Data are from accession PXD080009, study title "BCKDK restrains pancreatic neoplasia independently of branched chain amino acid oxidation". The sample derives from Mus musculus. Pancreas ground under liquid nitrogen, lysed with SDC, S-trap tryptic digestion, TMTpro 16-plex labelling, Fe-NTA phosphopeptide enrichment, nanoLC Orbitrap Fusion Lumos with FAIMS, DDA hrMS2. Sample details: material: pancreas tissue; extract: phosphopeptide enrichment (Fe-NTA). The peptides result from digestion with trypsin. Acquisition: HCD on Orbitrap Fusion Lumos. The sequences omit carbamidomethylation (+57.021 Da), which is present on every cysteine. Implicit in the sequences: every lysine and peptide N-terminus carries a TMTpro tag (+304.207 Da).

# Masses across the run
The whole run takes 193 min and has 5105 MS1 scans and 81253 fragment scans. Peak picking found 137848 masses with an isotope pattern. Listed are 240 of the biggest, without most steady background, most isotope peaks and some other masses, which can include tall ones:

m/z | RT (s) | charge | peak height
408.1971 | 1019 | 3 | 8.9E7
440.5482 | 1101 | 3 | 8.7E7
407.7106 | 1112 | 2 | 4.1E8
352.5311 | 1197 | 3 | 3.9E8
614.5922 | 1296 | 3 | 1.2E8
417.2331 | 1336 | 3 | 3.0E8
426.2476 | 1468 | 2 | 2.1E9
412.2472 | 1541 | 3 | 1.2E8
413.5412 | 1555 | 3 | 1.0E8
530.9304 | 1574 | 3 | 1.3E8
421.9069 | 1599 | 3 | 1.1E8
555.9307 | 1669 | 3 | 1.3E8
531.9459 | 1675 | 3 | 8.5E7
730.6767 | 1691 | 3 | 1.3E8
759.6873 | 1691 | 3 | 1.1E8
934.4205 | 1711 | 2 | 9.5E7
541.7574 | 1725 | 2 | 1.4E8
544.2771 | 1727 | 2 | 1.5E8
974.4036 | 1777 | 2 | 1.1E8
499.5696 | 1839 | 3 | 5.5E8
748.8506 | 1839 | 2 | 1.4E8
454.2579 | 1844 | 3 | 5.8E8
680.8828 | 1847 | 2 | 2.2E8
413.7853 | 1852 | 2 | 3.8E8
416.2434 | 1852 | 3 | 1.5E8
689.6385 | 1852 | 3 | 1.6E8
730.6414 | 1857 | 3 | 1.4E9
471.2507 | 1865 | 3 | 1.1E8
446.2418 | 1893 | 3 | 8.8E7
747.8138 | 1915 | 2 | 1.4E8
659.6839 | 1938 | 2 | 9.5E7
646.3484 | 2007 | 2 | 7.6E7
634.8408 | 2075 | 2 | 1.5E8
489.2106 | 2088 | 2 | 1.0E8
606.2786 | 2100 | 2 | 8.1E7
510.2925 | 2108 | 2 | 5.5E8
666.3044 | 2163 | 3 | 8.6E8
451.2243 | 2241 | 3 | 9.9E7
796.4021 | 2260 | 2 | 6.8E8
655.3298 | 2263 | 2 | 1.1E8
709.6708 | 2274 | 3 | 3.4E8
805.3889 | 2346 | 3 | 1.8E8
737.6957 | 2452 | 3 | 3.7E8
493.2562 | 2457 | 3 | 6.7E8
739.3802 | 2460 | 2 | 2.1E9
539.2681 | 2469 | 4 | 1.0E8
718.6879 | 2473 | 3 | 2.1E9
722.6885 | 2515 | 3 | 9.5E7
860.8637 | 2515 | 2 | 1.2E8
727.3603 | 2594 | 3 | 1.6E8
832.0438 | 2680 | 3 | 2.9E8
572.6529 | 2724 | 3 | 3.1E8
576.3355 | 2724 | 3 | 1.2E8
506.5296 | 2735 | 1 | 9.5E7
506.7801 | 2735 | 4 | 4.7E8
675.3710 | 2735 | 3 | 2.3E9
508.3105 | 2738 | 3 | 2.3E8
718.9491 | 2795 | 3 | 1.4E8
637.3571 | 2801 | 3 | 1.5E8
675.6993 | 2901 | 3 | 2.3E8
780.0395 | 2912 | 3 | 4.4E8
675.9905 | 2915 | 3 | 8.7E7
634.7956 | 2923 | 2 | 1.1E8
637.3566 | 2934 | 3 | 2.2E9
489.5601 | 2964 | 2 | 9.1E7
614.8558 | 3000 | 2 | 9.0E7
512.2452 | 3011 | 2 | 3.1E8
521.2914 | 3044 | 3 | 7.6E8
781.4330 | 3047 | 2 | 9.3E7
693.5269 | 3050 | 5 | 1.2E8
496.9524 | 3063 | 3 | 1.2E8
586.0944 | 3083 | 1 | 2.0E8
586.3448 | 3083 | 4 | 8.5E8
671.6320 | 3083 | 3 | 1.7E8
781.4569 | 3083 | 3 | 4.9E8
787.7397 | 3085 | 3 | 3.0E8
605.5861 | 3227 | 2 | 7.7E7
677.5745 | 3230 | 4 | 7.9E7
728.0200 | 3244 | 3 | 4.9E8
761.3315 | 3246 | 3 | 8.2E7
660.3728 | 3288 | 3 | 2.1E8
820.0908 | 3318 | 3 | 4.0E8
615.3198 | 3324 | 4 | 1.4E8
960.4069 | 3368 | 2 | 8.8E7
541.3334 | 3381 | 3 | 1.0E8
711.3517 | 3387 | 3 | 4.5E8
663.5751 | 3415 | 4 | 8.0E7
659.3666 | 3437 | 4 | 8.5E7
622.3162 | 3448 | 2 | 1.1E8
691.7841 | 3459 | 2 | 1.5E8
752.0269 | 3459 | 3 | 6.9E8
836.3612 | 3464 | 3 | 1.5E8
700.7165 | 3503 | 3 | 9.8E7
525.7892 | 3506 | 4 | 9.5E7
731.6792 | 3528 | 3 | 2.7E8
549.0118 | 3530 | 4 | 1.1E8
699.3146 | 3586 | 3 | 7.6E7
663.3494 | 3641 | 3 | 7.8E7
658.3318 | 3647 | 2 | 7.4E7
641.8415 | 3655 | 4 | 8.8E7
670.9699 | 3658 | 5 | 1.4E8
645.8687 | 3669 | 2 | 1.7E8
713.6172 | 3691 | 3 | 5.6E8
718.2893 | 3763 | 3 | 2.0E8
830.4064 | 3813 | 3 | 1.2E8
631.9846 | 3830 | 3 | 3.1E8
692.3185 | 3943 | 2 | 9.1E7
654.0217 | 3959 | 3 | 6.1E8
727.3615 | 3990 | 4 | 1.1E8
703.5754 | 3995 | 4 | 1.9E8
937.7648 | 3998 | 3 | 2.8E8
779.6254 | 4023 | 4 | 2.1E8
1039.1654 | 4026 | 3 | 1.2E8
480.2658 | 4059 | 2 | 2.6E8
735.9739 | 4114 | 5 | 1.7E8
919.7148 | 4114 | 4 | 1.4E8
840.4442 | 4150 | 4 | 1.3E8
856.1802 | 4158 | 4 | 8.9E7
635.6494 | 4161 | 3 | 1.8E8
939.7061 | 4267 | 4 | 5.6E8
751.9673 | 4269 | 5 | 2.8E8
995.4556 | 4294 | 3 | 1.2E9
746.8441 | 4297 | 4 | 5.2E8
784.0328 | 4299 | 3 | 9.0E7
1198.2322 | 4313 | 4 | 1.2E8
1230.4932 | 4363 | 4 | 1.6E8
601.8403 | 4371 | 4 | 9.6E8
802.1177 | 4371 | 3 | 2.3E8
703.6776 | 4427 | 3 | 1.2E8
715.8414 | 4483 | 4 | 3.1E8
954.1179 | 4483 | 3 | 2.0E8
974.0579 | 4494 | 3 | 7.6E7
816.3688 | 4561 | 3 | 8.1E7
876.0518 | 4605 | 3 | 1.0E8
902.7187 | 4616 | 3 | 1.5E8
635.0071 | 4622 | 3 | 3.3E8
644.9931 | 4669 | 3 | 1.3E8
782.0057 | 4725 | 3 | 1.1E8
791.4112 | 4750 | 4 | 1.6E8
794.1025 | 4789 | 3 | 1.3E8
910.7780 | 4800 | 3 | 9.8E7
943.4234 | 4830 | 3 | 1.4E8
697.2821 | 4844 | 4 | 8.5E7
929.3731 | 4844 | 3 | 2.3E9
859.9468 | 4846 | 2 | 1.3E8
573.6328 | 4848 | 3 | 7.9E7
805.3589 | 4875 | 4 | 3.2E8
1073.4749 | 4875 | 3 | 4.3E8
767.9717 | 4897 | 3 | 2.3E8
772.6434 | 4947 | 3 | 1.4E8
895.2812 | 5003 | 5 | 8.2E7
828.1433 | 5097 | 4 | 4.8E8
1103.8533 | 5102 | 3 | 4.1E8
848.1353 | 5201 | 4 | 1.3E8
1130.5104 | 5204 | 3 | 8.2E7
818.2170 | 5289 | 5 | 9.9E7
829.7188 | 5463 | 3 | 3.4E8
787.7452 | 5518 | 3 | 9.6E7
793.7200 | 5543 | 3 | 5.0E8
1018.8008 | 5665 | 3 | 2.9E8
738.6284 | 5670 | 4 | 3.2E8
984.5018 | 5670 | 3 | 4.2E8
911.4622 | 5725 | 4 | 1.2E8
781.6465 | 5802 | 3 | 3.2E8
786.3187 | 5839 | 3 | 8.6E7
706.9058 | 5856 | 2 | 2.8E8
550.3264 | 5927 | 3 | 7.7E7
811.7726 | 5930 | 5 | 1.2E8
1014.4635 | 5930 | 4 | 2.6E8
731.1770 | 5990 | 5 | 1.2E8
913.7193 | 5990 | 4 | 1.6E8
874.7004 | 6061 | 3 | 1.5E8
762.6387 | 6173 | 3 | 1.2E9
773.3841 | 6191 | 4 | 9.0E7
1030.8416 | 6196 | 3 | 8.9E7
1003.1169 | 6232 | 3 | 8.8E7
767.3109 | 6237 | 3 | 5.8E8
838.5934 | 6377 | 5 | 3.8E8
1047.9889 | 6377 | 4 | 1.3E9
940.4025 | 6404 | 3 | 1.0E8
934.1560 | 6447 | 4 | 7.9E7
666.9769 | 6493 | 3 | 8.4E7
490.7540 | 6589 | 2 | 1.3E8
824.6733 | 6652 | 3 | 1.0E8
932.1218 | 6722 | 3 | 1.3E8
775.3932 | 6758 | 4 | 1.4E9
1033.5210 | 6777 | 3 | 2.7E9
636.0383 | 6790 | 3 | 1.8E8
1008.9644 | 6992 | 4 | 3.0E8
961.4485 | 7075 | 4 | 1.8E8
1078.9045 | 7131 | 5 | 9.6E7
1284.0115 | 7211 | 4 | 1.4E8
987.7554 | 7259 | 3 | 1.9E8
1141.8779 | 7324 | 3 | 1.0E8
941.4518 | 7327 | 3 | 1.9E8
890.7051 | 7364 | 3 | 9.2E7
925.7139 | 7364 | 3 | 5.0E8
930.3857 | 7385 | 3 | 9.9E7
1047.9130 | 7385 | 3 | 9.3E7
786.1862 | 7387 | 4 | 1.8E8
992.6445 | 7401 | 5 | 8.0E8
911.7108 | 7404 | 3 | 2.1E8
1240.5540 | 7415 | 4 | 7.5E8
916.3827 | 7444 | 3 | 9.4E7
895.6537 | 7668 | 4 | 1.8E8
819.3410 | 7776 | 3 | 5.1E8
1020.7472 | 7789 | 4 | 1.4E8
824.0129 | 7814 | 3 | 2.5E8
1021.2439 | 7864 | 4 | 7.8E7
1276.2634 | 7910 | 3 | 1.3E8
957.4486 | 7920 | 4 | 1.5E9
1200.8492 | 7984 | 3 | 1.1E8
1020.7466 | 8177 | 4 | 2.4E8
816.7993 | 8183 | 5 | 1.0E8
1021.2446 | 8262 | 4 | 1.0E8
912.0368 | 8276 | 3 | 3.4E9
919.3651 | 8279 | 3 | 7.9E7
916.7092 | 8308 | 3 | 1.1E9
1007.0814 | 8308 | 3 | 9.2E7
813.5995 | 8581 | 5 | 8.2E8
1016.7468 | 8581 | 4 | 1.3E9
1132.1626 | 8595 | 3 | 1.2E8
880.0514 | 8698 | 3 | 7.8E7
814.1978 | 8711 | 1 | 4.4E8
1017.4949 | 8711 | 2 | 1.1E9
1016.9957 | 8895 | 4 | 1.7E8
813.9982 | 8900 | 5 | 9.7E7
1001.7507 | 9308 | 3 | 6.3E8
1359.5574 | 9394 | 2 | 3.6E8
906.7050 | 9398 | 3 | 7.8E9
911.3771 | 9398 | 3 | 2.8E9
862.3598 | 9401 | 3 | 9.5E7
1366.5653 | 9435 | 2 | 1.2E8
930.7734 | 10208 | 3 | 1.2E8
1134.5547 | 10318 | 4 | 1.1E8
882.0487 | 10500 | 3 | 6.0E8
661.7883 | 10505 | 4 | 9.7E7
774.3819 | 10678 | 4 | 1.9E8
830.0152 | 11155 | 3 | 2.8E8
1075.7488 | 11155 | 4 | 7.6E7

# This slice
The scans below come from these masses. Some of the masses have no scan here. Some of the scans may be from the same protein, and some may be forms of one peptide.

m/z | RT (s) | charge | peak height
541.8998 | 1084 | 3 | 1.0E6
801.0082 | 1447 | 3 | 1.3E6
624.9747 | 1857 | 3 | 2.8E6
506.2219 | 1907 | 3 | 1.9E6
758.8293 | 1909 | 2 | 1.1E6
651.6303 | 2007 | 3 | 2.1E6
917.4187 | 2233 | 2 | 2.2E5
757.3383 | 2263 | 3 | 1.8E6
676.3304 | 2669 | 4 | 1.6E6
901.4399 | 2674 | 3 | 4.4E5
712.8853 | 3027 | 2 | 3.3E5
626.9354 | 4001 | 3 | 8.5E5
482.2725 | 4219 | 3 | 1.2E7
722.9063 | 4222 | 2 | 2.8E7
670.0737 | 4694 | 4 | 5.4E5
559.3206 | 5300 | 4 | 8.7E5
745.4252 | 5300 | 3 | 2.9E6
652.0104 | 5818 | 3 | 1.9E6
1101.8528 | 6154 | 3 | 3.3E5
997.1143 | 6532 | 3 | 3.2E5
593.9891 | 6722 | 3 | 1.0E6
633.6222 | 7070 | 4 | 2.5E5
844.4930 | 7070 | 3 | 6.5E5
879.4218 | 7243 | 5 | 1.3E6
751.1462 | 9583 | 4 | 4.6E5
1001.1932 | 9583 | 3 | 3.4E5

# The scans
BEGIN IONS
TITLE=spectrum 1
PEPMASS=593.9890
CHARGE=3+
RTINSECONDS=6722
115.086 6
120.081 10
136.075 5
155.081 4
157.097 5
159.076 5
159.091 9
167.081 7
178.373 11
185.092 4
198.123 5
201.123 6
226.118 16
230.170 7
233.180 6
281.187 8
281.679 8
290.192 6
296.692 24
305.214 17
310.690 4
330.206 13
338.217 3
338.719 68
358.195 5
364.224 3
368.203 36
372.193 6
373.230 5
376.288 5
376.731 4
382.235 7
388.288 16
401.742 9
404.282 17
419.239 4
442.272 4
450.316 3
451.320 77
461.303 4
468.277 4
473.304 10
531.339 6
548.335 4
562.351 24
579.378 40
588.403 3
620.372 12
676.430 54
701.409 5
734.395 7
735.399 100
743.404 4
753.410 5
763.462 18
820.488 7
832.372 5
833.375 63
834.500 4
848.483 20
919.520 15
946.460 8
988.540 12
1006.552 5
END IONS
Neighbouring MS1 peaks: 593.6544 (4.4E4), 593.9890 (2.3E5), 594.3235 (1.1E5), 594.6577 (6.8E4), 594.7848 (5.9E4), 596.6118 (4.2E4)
Top candidate: VS(ph)FDIASPQK
Certainty: confident
Next best: none
From: Immunoglobulin superfamily member 5 (Igsf5, Q7TSN7)
Matched peaks:
mz,ion
451.32,y1
579.38,y2
290.19,y2++
676.43,y3
338.72,y3++
763.46,y4
382.24,y4++
834.50,y5
404.28,b1
833.38,b4
946.46,b5
562.35,y2-NH3
281.68,y2-NH3++
330.21,y3-NH3++
373.23,y4-H2O++
473.30,b2-H3PO4
620.37,b3-H3PO4
735.40,b4-H3PO4
848.48,b5-H3PO4
919.52,b6-H3PO4
1006.55,b7-H3PO4
376.29,a1
157.10,internal-SP-CO
159.08,internal-AS
167.08,internal-SP-H2O
185.09,internal-SP
198.12,internal-PQ-CO
226.12,internal-PQ
120.08,imm(F)
305.21,cleaved tag

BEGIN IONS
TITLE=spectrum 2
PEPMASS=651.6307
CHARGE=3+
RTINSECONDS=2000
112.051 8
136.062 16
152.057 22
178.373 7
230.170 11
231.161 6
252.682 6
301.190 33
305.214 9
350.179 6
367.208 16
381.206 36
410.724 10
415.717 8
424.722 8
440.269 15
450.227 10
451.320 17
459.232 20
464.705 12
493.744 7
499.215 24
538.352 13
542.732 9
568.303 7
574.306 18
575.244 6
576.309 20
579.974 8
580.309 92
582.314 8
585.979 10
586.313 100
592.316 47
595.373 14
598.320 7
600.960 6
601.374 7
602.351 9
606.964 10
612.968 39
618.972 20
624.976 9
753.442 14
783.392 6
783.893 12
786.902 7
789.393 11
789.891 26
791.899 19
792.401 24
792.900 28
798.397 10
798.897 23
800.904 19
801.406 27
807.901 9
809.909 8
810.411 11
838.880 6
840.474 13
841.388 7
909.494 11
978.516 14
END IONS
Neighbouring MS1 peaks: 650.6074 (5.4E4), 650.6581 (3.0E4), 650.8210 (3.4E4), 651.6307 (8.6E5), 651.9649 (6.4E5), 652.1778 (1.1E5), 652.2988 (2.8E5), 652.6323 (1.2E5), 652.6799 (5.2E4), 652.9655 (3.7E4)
Top candidate: RAS(ph)CSS(ph)STGGSK
Certainty: possible
Next best: RAS(ph)CS(ph)SSTGGSK (unlikely); RAS(ph)CSSS(ph)TGGSK (unlikely)
From: Glycogen [starch] synthase, muscle (Gys1, Q9Z1E4)
Matched peaks (best match):
mz,ion
451.32,y1
538.35,y2
595.37,y3
753.44,y5
840.47,y6
231.16,b1++
350.18,b3++
909.49,y7-H3PO4
601.37,b3-H3PO4
301.19,b3-H3PO4++
381.21,b4-H3PO4++
424.72,b5-H3PO4++
464.71,b5-H2O++
618.97,p-H3PO4+++
305.21,cleaved tag

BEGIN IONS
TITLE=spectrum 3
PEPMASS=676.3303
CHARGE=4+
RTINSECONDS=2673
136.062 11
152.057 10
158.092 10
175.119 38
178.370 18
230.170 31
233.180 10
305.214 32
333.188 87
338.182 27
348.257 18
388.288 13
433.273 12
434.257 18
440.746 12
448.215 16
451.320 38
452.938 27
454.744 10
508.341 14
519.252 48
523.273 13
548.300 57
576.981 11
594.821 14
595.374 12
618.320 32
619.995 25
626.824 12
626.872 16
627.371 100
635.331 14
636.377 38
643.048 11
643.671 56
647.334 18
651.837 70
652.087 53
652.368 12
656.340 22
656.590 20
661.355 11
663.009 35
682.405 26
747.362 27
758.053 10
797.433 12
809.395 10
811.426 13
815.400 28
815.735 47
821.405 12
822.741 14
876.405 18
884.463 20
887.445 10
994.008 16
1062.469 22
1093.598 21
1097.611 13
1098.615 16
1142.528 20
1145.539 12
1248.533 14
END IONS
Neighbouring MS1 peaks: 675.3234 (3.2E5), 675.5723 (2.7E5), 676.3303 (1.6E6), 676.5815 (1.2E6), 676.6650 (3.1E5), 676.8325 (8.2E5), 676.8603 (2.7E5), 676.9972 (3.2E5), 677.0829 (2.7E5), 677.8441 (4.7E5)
Top candidate: KQHRES(ph)GEGEEEVADSAR
Certainty: confident
Next best: none
From: Leucine-rich repeat-containing protein 47 (Lrrc47, Q505F5)
Matched peaks:
mz,ion
175.12,y1
333.19,y3
448.22,y4
519.25,y5
618.32,y6
747.36,y7
876.41,y8
1062.47,y10
1248.53,y12
158.09,y1-NH3
994.01,b12-H3PO4++
651.84,p-H3PO4++++
305.21,cleaved tag
652.09,p-H3PO4++++ isotope

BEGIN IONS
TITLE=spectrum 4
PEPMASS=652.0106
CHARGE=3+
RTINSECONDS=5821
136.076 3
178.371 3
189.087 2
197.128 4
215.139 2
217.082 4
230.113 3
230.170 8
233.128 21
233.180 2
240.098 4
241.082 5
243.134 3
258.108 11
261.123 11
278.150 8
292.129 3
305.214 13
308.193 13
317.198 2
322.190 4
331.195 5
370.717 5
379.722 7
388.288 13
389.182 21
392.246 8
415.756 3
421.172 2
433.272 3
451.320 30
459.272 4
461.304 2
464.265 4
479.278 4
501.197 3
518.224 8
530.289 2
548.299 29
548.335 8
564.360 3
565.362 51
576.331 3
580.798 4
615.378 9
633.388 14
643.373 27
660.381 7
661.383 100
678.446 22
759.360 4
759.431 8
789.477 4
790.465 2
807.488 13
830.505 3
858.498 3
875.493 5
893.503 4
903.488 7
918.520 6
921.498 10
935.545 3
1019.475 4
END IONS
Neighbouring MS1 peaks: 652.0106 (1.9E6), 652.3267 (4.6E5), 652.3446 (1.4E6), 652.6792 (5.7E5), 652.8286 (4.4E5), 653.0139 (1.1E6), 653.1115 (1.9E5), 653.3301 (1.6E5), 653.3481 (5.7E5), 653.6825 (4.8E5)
Top candidate: SSS(ph)LPYQELNK
Certainty: probable
Next best: none
From: Immunoglobulin superfamily member 5 (Igsf5, Q7TSN7)
Matched peaks:
mz,ion
451.32,y1
565.36,y2
678.45,y3
807.49,y4
935.55,y5
392.25,b1
479.28,b2
759.36,b4
1019.48,b6
548.34,y2-NH3
789.48,y4-H2O
790.47,y4-NH3
918.52,y5-NH3
459.27,y5-H2O++
548.30,b3-H3PO4
661.38,b4-H3PO4
921.50,b6-H3PO4
215.14,internal-EL-CO
230.11,internal-QE-CO
233.13,internal-PY-CO
240.10,internal-QE-H2O
243.13,internal-EL
258.11,internal-QE
261.12,internal-PY
292.13,internal-YQ
389.18,internal-PYQ
421.17,internal-YQE
518.22,internal-PYQE
136.08,imm(Y)
305.21,cleaved tag

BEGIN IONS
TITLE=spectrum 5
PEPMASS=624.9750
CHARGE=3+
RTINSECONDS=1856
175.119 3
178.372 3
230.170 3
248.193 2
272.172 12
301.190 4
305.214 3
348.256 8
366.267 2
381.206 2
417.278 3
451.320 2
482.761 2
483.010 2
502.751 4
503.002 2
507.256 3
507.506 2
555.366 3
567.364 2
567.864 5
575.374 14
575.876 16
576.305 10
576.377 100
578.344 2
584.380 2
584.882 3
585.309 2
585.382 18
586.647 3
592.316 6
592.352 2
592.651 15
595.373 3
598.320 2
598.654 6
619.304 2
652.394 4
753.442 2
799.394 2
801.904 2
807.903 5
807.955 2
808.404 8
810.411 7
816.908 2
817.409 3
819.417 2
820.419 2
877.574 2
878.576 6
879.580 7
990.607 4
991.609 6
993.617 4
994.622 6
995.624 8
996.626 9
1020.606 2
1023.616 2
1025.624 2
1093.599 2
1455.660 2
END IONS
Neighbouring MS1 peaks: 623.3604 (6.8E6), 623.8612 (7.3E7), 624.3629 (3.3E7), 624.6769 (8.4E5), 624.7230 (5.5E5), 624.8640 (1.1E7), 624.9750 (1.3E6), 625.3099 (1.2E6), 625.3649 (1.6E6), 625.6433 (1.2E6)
Top candidate: RAS(ph)CSSSTGGSK
Certainty: likely
Next best: none
From: Glycogen [starch] synthase, muscle (Gys1, Q9Z1E4), if the peptide is right
Matched peaks:
mz,ion
451.32,y1
595.37,y3
652.39,y4
753.44,y5
578.34,y3-NH3
301.19,b3-H3PO4++
381.21,b4-H3PO4++
592.32,p-H3PO4+++
619.30,p-NH3+++
305.21,cleaved tag

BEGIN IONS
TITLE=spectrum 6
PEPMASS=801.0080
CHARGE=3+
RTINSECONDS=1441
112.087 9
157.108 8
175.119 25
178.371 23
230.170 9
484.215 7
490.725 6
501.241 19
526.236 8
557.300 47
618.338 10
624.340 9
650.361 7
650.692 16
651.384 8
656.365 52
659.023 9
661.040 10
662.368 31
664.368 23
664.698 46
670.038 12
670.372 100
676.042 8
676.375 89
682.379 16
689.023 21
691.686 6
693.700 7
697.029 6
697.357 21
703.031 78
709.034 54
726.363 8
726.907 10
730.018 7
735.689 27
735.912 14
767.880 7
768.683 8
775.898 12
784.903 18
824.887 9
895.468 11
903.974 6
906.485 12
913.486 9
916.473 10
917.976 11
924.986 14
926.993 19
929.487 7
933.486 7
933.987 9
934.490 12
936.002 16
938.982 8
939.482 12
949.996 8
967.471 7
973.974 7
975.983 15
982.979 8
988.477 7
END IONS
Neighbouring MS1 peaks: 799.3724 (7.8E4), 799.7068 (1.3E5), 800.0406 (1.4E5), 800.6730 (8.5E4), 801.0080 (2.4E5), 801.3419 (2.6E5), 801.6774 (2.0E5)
Top candidate: no confident match

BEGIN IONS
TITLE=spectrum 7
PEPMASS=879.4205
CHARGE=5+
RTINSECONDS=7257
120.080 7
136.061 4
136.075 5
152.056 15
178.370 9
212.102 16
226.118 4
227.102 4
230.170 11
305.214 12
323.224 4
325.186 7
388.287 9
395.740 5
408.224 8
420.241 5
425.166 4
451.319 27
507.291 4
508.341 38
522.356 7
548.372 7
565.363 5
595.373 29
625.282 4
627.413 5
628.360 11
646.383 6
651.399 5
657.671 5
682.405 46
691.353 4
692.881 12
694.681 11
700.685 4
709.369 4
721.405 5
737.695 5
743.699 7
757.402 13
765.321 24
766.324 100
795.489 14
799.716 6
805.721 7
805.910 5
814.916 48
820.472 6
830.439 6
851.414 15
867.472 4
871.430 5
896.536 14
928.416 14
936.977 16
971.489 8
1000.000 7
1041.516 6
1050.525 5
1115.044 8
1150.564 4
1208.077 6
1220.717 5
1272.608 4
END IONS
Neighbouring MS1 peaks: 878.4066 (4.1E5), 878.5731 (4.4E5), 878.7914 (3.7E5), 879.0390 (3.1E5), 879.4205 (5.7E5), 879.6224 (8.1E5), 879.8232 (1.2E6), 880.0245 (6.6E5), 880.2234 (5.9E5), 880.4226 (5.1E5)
Top candidate: STSENKEEDMLS(ph)GTEADAGCGLSDPNLTLSSGK
Certainty: probable
Next best: none
From: Leucine-rich repeat-containing protein 47 (Lrrc47, Q505F5)
Matched peaks:
mz,ion
451.32,y1
508.34,y2
595.37,y3
682.41,y4
795.49,y5
896.54,y6
1220.72,y9
709.37,b4
628.36,b6++
692.88,b7++
757.40,b8++
814.92,b9++
936.98,b11++
691.35,b4-H2O
805.91,b9-H2O++
871.43,b10-H2O++
971.49,b12-H3PO4++
1000.00,b13-H3PO4++
1050.53,b14-H3PO4++
1115.04,b15-H3PO4++
1150.56,b16-H3PO4++
1208.08,b17-H3PO4++
212.10,internal-PN
325.19,internal-PNL
305.21,cleaved tag

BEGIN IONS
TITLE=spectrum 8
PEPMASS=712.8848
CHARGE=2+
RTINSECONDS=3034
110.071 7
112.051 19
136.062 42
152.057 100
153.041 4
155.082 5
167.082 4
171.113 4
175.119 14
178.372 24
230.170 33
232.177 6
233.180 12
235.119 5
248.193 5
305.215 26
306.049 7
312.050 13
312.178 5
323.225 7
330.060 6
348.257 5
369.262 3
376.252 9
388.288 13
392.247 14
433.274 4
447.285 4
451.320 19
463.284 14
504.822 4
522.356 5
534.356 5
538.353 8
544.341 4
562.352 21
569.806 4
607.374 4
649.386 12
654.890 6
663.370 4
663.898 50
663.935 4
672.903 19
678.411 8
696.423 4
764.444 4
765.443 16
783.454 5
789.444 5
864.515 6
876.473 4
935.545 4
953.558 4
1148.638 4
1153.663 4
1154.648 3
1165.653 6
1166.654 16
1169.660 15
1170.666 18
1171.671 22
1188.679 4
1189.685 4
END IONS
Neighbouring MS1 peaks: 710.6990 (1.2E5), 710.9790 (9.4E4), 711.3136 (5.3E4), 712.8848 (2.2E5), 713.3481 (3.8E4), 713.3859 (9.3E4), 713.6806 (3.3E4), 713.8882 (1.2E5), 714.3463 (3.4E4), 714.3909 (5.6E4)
Top candidate: SAVSAS(ph)SK
Certainty: probable
Next best: none
From: Cytochrome b-c1 complex subunit 7 (Uqcrb, Q9D855)
Matched peaks:
mz,ion
451.32,y1
538.35,y2
392.25,b1
463.28,b2
562.35,b3
649.39,b4
607.37,y3-H3PO4
678.41,y4-H3PO4
765.44,y5-H3PO4
864.52,y6-H3PO4
935.55,y7-H3PO4
544.34,b3-H2O
789.44,b6-H3PO4
876.47,b7-H3PO4
534.36,a3
663.90,p-H3PO4++
305.22,cleaved tag

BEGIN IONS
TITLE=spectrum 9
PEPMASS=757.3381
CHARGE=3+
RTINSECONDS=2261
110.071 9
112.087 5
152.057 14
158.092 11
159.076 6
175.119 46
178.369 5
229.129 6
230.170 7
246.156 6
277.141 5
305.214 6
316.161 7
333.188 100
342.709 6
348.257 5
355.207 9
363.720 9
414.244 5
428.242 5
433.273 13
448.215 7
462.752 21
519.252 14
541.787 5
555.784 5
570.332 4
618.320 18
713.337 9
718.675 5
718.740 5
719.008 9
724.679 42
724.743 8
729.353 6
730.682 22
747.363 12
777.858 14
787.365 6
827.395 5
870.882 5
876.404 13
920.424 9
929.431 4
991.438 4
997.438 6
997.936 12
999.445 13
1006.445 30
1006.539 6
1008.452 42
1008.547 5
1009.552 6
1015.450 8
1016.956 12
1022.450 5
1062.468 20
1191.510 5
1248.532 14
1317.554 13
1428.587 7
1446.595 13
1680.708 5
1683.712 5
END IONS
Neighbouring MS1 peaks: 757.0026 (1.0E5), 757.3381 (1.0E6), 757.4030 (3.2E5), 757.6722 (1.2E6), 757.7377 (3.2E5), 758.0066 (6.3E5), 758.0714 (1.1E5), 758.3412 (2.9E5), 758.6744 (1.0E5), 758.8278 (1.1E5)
Compared with scan 3, this peptide measures about 432.30 Da lighter. The peaks in common include that scan's y3, y4, y5, y6, y7, y8, y10 and y12.
Top candidate: QHRES(ph)GEGEEEVADSAR
Certainty: confident
Next best: none
From: Leucine-rich repeat-containing protein 47 (Lrrc47, Q505F5)
Matched peaks:
mz,ion
175.12,y1
246.16,y2
333.19,y3
448.22,y4
519.25,y5
618.32,y6
747.36,y7
876.40,y8
1062.47,y10
1191.51,y11
1248.53,y12
433.27,b1
570.33,b2
363.72,b3++
428.24,b4++
158.09,y1-NH3
229.13,y2-NH3
316.16,y3-NH3
729.35,y7-H2O
1317.55,y13-H3PO4
1446.60,y14-H3PO4
355.21,b3-NH3++
462.75,b5-H3PO4++
555.78,b7-H3PO4++
713.34,b10-H3PO4++
777.86,b11-H3PO4++
827.40,b12-H3PO4++
920.42,b14-H3PO4++
724.68,p-H3PO4+++
159.08,internal-SA
110.07,imm(H)
112.09,imm(R-NH3)
305.21,cleaved tag

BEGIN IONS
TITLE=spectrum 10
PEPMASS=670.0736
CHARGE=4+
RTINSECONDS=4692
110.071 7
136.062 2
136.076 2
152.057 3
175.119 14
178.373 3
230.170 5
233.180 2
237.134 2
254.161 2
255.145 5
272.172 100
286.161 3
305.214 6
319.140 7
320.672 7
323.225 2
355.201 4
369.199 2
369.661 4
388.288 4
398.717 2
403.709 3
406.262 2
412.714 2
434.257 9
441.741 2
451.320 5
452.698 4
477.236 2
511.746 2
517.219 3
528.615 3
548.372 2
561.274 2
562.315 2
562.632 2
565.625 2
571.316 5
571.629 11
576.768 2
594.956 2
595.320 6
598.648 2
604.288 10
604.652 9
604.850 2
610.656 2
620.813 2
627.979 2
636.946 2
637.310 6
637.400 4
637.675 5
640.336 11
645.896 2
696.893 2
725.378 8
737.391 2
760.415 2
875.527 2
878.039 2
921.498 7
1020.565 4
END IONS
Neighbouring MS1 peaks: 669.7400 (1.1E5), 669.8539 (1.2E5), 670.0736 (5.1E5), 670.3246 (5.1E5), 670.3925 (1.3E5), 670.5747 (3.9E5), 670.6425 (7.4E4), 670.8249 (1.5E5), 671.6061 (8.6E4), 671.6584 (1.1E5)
Top candidate: EHS(ph)PS(ph)ESEKEVVIADPR
Certainty: likely
Next best: EHS(ph)PSES(ph)EKEVVIADPR (unlikely)
From: Transcriptional repressor NF-X1 (Nfx1, B1AY10)
Matched peaks (best match):
mz,ion
175.12,y1
272.17,y2
434.26,b1
571.32,b2
286.16,b2++
369.66,b3++
636.95,b10+++
254.16,y2-H2O
255.15,y2-NH3
921.50,y14-H3PO4++
640.34,b3-H3PO4
320.67,b3-H3PO4++
737.39,b4-H3PO4
369.20,b4-H3PO4++
452.70,b5-H3PO4++
517.22,b6-H3PO4++
406.26,a1
110.07,imm(H)
305.21,cleaved tag

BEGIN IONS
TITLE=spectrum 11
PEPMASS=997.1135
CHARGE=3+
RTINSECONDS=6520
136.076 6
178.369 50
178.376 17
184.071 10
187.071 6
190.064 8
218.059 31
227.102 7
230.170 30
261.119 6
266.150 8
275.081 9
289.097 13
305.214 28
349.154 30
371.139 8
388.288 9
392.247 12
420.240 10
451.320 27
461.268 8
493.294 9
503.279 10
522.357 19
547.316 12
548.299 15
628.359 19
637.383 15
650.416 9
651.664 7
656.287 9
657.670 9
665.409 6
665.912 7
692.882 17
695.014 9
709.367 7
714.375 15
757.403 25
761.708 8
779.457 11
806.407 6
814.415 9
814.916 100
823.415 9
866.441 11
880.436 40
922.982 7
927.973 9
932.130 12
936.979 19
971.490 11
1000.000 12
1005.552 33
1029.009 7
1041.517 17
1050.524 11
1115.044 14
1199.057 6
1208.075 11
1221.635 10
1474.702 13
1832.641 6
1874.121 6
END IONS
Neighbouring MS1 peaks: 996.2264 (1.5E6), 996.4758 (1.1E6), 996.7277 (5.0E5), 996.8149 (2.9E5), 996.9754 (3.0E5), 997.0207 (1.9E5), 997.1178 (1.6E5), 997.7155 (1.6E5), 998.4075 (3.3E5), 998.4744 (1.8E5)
Relative to scan 7, this peptide measures about 1403.75 Da lighter. Shared peaks include that scan's b4, b6++, b7++, b8++, b9++ and b11++.
Top candidate: STSENKEEDMLS(ph)GTEADAGCGL
Certainty: confident
Next best: none
From: Leucine-rich repeat-containing protein 47 (Lrrc47, Q505F5)
Matched peaks:
mz,ion
349.15,y3
392.25,b1
493.29,b2
709.37,b4
823.42,b5
628.36,b6++
692.88,b7++
757.40,b8++
814.92,b9++
880.44,b10++
936.98,b11++
806.41,b9-NH3++
927.97,b11-H2O++
971.49,b12-H3PO4++
1000.00,b13-H3PO4++
1050.52,b14-H3PO4++
1115.04,b15-H3PO4++
1208.08,b17-H3PO4++
275.08,internal-GCG
289.10,internal-AGC
305.21,cleaved tag

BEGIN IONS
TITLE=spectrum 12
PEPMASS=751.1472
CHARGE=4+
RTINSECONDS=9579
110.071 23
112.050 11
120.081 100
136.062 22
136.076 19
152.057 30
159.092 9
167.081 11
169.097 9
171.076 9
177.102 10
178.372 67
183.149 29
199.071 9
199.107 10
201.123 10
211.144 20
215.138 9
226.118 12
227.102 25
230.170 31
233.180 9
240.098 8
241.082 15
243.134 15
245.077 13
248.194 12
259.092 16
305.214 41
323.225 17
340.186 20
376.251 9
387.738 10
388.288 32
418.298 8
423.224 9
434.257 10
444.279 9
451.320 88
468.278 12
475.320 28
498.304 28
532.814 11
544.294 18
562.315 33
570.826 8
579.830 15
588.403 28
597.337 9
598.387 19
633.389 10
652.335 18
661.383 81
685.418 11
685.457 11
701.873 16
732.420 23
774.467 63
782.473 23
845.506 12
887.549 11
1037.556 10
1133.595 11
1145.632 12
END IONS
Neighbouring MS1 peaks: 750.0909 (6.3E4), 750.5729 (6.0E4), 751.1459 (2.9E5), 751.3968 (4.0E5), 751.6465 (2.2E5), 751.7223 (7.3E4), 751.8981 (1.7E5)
Top candidate: GAEVLLEEPLPLETAGES(ph)PSFK
Certainty: probable
Next best: none
From: Zinc finger protein 263 (Znf263, Q8CF60)
Matched peaks:
mz,ion
451.32,y1
598.39,y2
685.42,y3
782.47,y4
562.32,b3
661.38,b4
774.47,b5
887.55,b6
1145.63,b8
1037.56,y7-H3PO4
633.39,a4
340.19,internal-EPL
120.08,imm(F)
305.21,cleaved tag

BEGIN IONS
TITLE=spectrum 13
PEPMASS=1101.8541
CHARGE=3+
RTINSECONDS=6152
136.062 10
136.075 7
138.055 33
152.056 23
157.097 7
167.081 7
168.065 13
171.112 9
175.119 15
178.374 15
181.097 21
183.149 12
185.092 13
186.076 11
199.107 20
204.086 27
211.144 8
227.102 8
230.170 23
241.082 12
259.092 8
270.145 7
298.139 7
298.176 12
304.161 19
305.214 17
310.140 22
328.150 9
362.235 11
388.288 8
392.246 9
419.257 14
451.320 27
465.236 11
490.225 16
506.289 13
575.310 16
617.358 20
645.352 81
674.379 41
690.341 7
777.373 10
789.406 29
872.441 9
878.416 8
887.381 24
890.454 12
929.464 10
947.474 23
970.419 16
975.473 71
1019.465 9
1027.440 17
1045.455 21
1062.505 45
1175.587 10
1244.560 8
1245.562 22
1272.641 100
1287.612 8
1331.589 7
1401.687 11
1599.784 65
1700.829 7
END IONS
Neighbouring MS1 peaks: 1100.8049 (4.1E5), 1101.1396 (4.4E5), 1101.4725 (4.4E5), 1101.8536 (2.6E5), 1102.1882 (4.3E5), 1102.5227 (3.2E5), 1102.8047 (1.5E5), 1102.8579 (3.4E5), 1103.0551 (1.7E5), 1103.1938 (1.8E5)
Top candidate: SNS(ph)VDTGPSSSLSTPTEPLSPTSSLGEER
Certainty: confident
Next best: none
From: Glycogen [starch] synthase, muscle (Gys1, Q9Z1E4)
Matched peaks:
mz,ion
175.12,y1
304.16,y2
490.23,y4
690.34,y6
777.37,y7
878.42,y8
975.47,y9
1062.51,y10
1175.59,y11
1272.64,y12
1401.69,y13
1599.78,y15
1700.83,y16
392.25,b1
506.29,b2
887.38,b5
1045.46,b7
575.31,b3-H3PO4
674.38,b4-H3PO4
789.41,b5-H3PO4
890.45,b6-H3PO4
970.42,b6-H2O
947.47,b7-H3PO4
1027.44,b7-H2O
157.10,internal-PS-CO
167.08,internal-PS-H2O
171.11,internal-LG
181.10,internal-TP-H2O
183.15,internal-PL-CO
185.09,internal-PS
199.11,internal-TP
211.14,internal-PL
227.10,internal-EP
241.08,internal-EE-H2O
259.09,internal-EE
298.18,internal-PLS
310.14,internal-PTE-H2O
328.15,internal-PTE
305.21,cleaved tag

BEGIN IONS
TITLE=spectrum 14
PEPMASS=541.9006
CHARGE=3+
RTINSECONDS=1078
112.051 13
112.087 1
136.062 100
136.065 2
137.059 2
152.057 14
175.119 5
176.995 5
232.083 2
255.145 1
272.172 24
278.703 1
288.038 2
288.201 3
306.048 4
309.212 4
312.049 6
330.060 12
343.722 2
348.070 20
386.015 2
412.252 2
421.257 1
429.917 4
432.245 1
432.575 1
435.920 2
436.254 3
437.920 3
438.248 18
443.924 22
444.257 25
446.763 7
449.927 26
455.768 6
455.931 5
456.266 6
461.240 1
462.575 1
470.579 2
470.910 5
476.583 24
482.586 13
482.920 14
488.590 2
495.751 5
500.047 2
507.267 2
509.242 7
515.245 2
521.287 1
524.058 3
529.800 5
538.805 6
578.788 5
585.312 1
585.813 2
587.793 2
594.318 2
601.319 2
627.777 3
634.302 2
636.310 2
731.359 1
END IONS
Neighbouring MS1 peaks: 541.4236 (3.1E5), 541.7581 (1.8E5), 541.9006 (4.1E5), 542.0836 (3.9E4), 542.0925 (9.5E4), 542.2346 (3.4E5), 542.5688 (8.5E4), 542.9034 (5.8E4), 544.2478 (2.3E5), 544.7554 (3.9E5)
Top candidate: RRS(ph)HS(ph)PS(ph)PR
Certainty: confident
Next best: none
From: Zinc finger protein 638 (Znf638, Q61464)
Matched peaks:
mz,ion
175.12,y1
272.17,y2
309.21,b2++
461.24,b4++
255.15,y2-NH3
438.25,y4-H3PO4
343.72,b3-H3PO4++
412.25,b4-H3PO4++
495.75,b5-H3PO4++
627.78,b7-H3PO4++
509.24,p-H3PO4+++
112.09,imm(R-NH3)

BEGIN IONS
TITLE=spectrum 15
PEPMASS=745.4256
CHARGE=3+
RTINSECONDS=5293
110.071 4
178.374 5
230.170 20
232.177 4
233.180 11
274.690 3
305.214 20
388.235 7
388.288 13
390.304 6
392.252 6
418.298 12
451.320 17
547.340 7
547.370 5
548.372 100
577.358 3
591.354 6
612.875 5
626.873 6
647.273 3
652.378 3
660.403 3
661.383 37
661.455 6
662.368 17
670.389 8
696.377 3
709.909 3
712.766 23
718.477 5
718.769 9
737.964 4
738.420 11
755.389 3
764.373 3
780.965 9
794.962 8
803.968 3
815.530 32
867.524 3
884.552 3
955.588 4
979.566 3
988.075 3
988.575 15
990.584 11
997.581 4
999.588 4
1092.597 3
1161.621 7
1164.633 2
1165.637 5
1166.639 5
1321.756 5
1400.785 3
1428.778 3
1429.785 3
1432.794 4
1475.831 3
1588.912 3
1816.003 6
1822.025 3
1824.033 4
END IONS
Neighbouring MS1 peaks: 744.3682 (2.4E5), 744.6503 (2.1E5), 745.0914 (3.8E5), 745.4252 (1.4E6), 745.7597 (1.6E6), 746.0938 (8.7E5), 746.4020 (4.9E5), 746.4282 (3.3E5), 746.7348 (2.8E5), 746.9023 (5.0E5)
Top candidate: LEDKSAS(ph)PGLPK
Certainty: confident
Next best: none
From: Protein SET (Set, Q9EQU5)
Matched peaks:
mz,ion
451.32,y1
548.37,y2
274.69,y2++
661.46,y3
718.48,y4
815.53,y5
418.30,b1
547.34,b2
662.37,b3
591.35,b5++
626.87,b6++
884.55,y6-H3PO4
955.59,y7-H3PO4
737.96,y9-H3PO4++
1321.76,b7-H3PO4
661.38,b7-H3PO4++
709.91,b8-H3PO4++
1475.83,b9-H3PO4
738.42,b9-H3PO4++
1588.91,b10-H3PO4
794.96,b10-H3PO4++
390.30,a1
712.77,p-H3PO4+++
305.21,cleaved tag

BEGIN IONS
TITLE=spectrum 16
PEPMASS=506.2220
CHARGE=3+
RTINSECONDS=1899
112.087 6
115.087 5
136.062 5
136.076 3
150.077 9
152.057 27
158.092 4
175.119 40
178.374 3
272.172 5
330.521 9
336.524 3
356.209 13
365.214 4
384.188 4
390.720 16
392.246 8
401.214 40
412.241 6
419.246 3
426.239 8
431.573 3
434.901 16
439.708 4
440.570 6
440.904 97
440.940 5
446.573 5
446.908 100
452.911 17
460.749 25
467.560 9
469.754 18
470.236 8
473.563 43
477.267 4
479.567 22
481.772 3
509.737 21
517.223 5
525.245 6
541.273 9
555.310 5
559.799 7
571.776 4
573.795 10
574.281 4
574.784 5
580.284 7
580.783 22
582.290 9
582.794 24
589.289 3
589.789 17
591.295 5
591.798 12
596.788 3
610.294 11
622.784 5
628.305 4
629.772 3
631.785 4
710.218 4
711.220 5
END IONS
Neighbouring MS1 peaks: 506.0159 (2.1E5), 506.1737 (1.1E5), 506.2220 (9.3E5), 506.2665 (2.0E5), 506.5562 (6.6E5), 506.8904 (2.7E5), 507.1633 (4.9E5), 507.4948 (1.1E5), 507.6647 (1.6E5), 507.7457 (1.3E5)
Top candidate: SYRS(ph)AS(ph)PER
Certainty: confident
Next best: none
From: Zinc finger protein 638 (Znf638, Q61464)
Matched peaks:
mz,ion
175.12,y1
401.21,y3
392.25,b1
555.31,b2
356.21,b3++
439.71,b4++
158.09,y1-NH3
384.19,y3-NH3
470.24,y4-H3PO4
541.27,y5-H3PO4
390.72,b4-H3PO4++
426.24,b5-H3PO4++
509.74,b6-H3PO4++
622.78,b8-H3PO4++
473.56,p-H3PO4+++
112.09,imm(R-NH3)
136.08,imm(Y)

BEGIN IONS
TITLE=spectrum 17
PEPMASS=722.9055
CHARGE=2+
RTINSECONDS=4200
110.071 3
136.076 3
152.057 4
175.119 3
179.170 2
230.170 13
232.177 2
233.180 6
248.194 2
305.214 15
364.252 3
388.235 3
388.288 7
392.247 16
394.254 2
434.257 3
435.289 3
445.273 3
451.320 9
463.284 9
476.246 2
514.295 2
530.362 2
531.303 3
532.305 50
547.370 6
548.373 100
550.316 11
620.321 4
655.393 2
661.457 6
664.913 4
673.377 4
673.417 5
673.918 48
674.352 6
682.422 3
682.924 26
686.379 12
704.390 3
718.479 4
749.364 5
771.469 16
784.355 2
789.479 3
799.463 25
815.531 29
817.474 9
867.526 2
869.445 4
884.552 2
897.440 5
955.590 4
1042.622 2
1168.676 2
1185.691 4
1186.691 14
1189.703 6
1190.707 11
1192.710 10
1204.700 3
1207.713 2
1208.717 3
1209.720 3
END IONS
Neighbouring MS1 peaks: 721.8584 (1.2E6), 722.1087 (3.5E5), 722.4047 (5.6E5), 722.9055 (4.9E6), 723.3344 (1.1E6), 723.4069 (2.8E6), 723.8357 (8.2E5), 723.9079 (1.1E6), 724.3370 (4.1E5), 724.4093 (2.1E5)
Relative to scan 15, the neutral mass is about 789.46 Da lighter. Recurring here: that scan's y1, y2, y3, y4 and y5.
Top candidate: SAS(ph)PGLPK
Certainty: confident
Next best: none
From: Protein SET (Set, Q9EQU5)
Matched peaks:
mz,ion
451.32,y1
548.37,y2
661.46,y3
718.48,y4
815.53,y5
392.25,b1
463.28,b2
784.36,b5
897.44,b6
530.36,y2-H2O
884.55,y6-H3PO4
955.59,y7-H3PO4
445.27,b2-H2O
532.31,b3-H3PO4
686.38,b5-H3PO4
799.46,b6-H3PO4
364.25,a1
435.29,a2
869.45,a6
673.92,p-H3PO4++
305.21,cleaved tag

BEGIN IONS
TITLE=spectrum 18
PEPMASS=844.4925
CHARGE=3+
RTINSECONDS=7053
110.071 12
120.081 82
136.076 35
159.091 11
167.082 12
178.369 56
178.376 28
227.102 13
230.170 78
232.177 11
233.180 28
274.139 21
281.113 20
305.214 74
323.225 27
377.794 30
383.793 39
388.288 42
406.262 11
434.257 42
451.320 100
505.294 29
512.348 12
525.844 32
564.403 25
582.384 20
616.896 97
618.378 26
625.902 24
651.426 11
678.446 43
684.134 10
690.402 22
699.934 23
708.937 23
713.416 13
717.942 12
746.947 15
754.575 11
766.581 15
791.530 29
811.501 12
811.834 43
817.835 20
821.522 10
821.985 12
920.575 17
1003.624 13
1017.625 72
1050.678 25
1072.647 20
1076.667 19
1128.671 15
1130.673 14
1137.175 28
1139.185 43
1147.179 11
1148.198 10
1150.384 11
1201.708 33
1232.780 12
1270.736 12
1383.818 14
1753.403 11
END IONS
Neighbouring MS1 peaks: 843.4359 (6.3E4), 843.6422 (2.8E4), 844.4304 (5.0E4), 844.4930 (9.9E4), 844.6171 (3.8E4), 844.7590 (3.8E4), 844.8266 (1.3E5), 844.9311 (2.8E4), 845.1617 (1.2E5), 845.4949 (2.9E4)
Top candidate: EALKIS(ph)PSPELNLK
Certainty: probable
Next best: EALKISPS(ph)PELNLK (unlikely)
From: Zinc finger protein 638 (Znf638, Q61464)
Matched peaks (best match):
mz,ion
451.32,y1
564.40,y2
678.45,y3
791.53,y4
920.58,y5
1017.63,y6
1201.71,y8
434.26,b1
505.29,b2
618.38,b3
1050.68,b4
525.84,b4++
582.38,b5++
1270.74,y9-H3PO4
1383.82,y10-H3PO4
1232.78,b6-H3PO4
616.90,b6-H3PO4++
708.94,b8-H3PO4++
821.99,b10-H3PO4++
406.26,a1
811.83,p-H3PO4+++
227.10,internal-PE
305.21,cleaved tag

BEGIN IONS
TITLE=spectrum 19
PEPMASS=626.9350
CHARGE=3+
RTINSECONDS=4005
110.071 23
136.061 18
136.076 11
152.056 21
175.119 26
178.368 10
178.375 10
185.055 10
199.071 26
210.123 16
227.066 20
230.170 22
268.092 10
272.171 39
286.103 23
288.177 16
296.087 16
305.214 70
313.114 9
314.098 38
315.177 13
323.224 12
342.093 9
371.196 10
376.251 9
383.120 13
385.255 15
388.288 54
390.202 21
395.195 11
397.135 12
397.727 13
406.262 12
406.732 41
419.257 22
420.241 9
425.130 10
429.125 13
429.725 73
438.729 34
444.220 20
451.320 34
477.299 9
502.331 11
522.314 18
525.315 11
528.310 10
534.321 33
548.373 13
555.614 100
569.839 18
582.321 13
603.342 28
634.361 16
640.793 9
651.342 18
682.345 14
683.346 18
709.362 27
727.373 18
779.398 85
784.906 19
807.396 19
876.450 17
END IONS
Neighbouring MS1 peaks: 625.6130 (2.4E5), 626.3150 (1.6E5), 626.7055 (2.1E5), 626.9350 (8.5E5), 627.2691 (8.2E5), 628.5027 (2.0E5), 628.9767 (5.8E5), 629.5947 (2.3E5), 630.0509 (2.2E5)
Top candidate: NYS(ph)SS(ph)PPCHLPR
Certainty: likely
Next best: NYSS(ph)S(ph)PPCHLPR (unlikely); NYS(ph)S(ph)SPPCHLPR (unlikely)
From: Transcriptional repressor NF-X1 (Nfx1, B1AY10)
Matched peaks (best match):
mz,ion
175.12,y1
272.17,y2
385.26,y3
522.31,y4
682.35,y5
779.40,y6
390.20,y6++
876.45,y7
438.73,y7++
419.26,b1
582.32,b2
651.34,b3-H3PO4
110.07,imm(H)
136.08,imm(Y)
305.21,cleaved tag

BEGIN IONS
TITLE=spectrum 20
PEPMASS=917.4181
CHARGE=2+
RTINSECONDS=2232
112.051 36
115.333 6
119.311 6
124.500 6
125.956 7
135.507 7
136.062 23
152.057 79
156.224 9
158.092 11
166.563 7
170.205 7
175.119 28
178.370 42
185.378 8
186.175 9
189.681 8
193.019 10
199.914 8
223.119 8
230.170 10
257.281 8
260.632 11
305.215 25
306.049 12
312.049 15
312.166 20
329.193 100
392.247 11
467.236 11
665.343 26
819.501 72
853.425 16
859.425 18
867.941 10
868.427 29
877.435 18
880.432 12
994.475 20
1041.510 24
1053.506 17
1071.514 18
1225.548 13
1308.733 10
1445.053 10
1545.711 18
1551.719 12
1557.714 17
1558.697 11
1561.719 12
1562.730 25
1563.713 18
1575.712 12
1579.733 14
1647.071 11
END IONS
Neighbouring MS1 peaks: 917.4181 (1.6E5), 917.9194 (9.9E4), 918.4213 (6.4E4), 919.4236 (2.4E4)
Top candidate: STGDSQNLGSSS(ph)PGR
Certainty: likely
Next best: STGDSQNLGS(ph)SSPGR (unlikely); STGDSQNLGSS(ph)SPGR (unlikely)
From: Growth arrest-specific protein 7 (Gas7, Q60780)
Matched peaks (best match):
mz,ion
175.12,y1
329.19,y3
392.25,b1
665.34,b4
880.43,b6
994.48,b7
158.09,y1-NH3
312.17,y3-NH3
1071.51,y11-H3PO4
868.43,p-H3PO4++
305.22,cleaved tag

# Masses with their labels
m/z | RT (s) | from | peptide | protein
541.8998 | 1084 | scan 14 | RRS(ph)HS(ph)PS(ph)PR | Znf638
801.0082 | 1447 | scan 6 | unassigned | -
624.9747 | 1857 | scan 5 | RAS(ph)CSSSTGGSK (uncertain) | Gys1, if the peptide is right
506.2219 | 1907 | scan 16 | SYRS(ph)AS(ph)PER | Znf638
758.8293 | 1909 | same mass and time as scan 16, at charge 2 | SYRS(ph)AS(ph)PER | Znf638
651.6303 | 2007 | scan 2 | RAS(ph)CSS(ph)STGGSK (site uncertain) | Gys1
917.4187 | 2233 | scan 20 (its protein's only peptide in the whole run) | STGDSQNLGSSS(ph)PGR (site uncertain) | Gas7 (rests on one peptide)
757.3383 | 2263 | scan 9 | QHRES(ph)GEGEEEVADSAR | Lrrc47
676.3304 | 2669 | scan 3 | KQHRES(ph)GEGEEEVADSAR | Lrrc47
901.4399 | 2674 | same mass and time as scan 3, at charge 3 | KQHRES(ph)GEGEEEVADSAR | Lrrc47
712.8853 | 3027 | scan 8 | SAVSAS(ph)SK | Uqcrb
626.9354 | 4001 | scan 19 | NYS(ph)SS(ph)PPCHLPR (site uncertain) | Nfx1
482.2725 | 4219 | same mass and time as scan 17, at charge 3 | SAS(ph)PGLPK | Set
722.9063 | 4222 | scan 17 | SAS(ph)PGLPK | Set
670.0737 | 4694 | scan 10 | EHS(ph)PS(ph)ESEKEVVIADPR (site uncertain) | Nfx1
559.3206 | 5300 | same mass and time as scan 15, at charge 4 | LEDKSAS(ph)PGLPK | Set
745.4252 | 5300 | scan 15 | LEDKSAS(ph)PGLPK | Set
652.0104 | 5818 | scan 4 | SSS(ph)LPYQELNK | Igsf5
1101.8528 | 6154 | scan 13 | SNS(ph)VDTGPSSSLSTPTEPLSPTSSLGEER | Gys1
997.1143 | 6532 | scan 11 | STSENKEEDMLS(ph)GTEADAGCGL | Lrrc47
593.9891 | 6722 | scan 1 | VS(ph)FDIASPQK | Igsf5
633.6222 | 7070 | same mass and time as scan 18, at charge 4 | EALKIS(ph)PSPELNLK (site uncertain) | Znf638
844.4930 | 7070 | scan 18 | EALKIS(ph)PSPELNLK (site uncertain) | Znf638
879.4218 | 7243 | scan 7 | STSENKEEDMLS(ph)GTEADAGCGLSDPNLTLSSGK | Lrrc47
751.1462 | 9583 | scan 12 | GAEVLLEEPLPLETAGES(ph)PSFK | Znf263
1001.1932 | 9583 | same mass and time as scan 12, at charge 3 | GAEVLLEEPLPLETAGES(ph)PSFK | Znf263

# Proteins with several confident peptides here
- Scans 1 and 4: 2 peptides of Immunoglobulin superfamily member 5 (Igsf5, Q7TSN7). These scans cover residues 333-343 and 354-363 of its 370 residues.
- Scans 2 and 13: 2 peptides of Glycogen [starch] synthase, muscle (Gys1, Q9Z1E4). These scans cover residues 696-707 and 709-737 of its 738 residues. Scan 5 may belong here too.
- Scans 3, 7, 9 and 11: 4 peptides of Leucine-rich repeat-containing protein 47 (Lrrc47, Q505F5). These scans cover residues 288-305 and 508-540 of its 581 residues.
- Scans 10 and 19: 2 peptides of Transcriptional repressor NF-X1 (Nfx1, B1AY10). These scans cover residues 47-58 and 145-161 of its 1114 residues.
- Scans 14, 16 and 18: 3 peptides of Zinc finger protein 638 (Znf638, Q61464). These scans cover residues 484-492, 557-565 and 1564-1577 of its 1960 residues.
- Scans 15 and 17: 2 peptides of Protein SET (Set, Q9EQU5). These scans cover residues 24-35 of its 289 residues.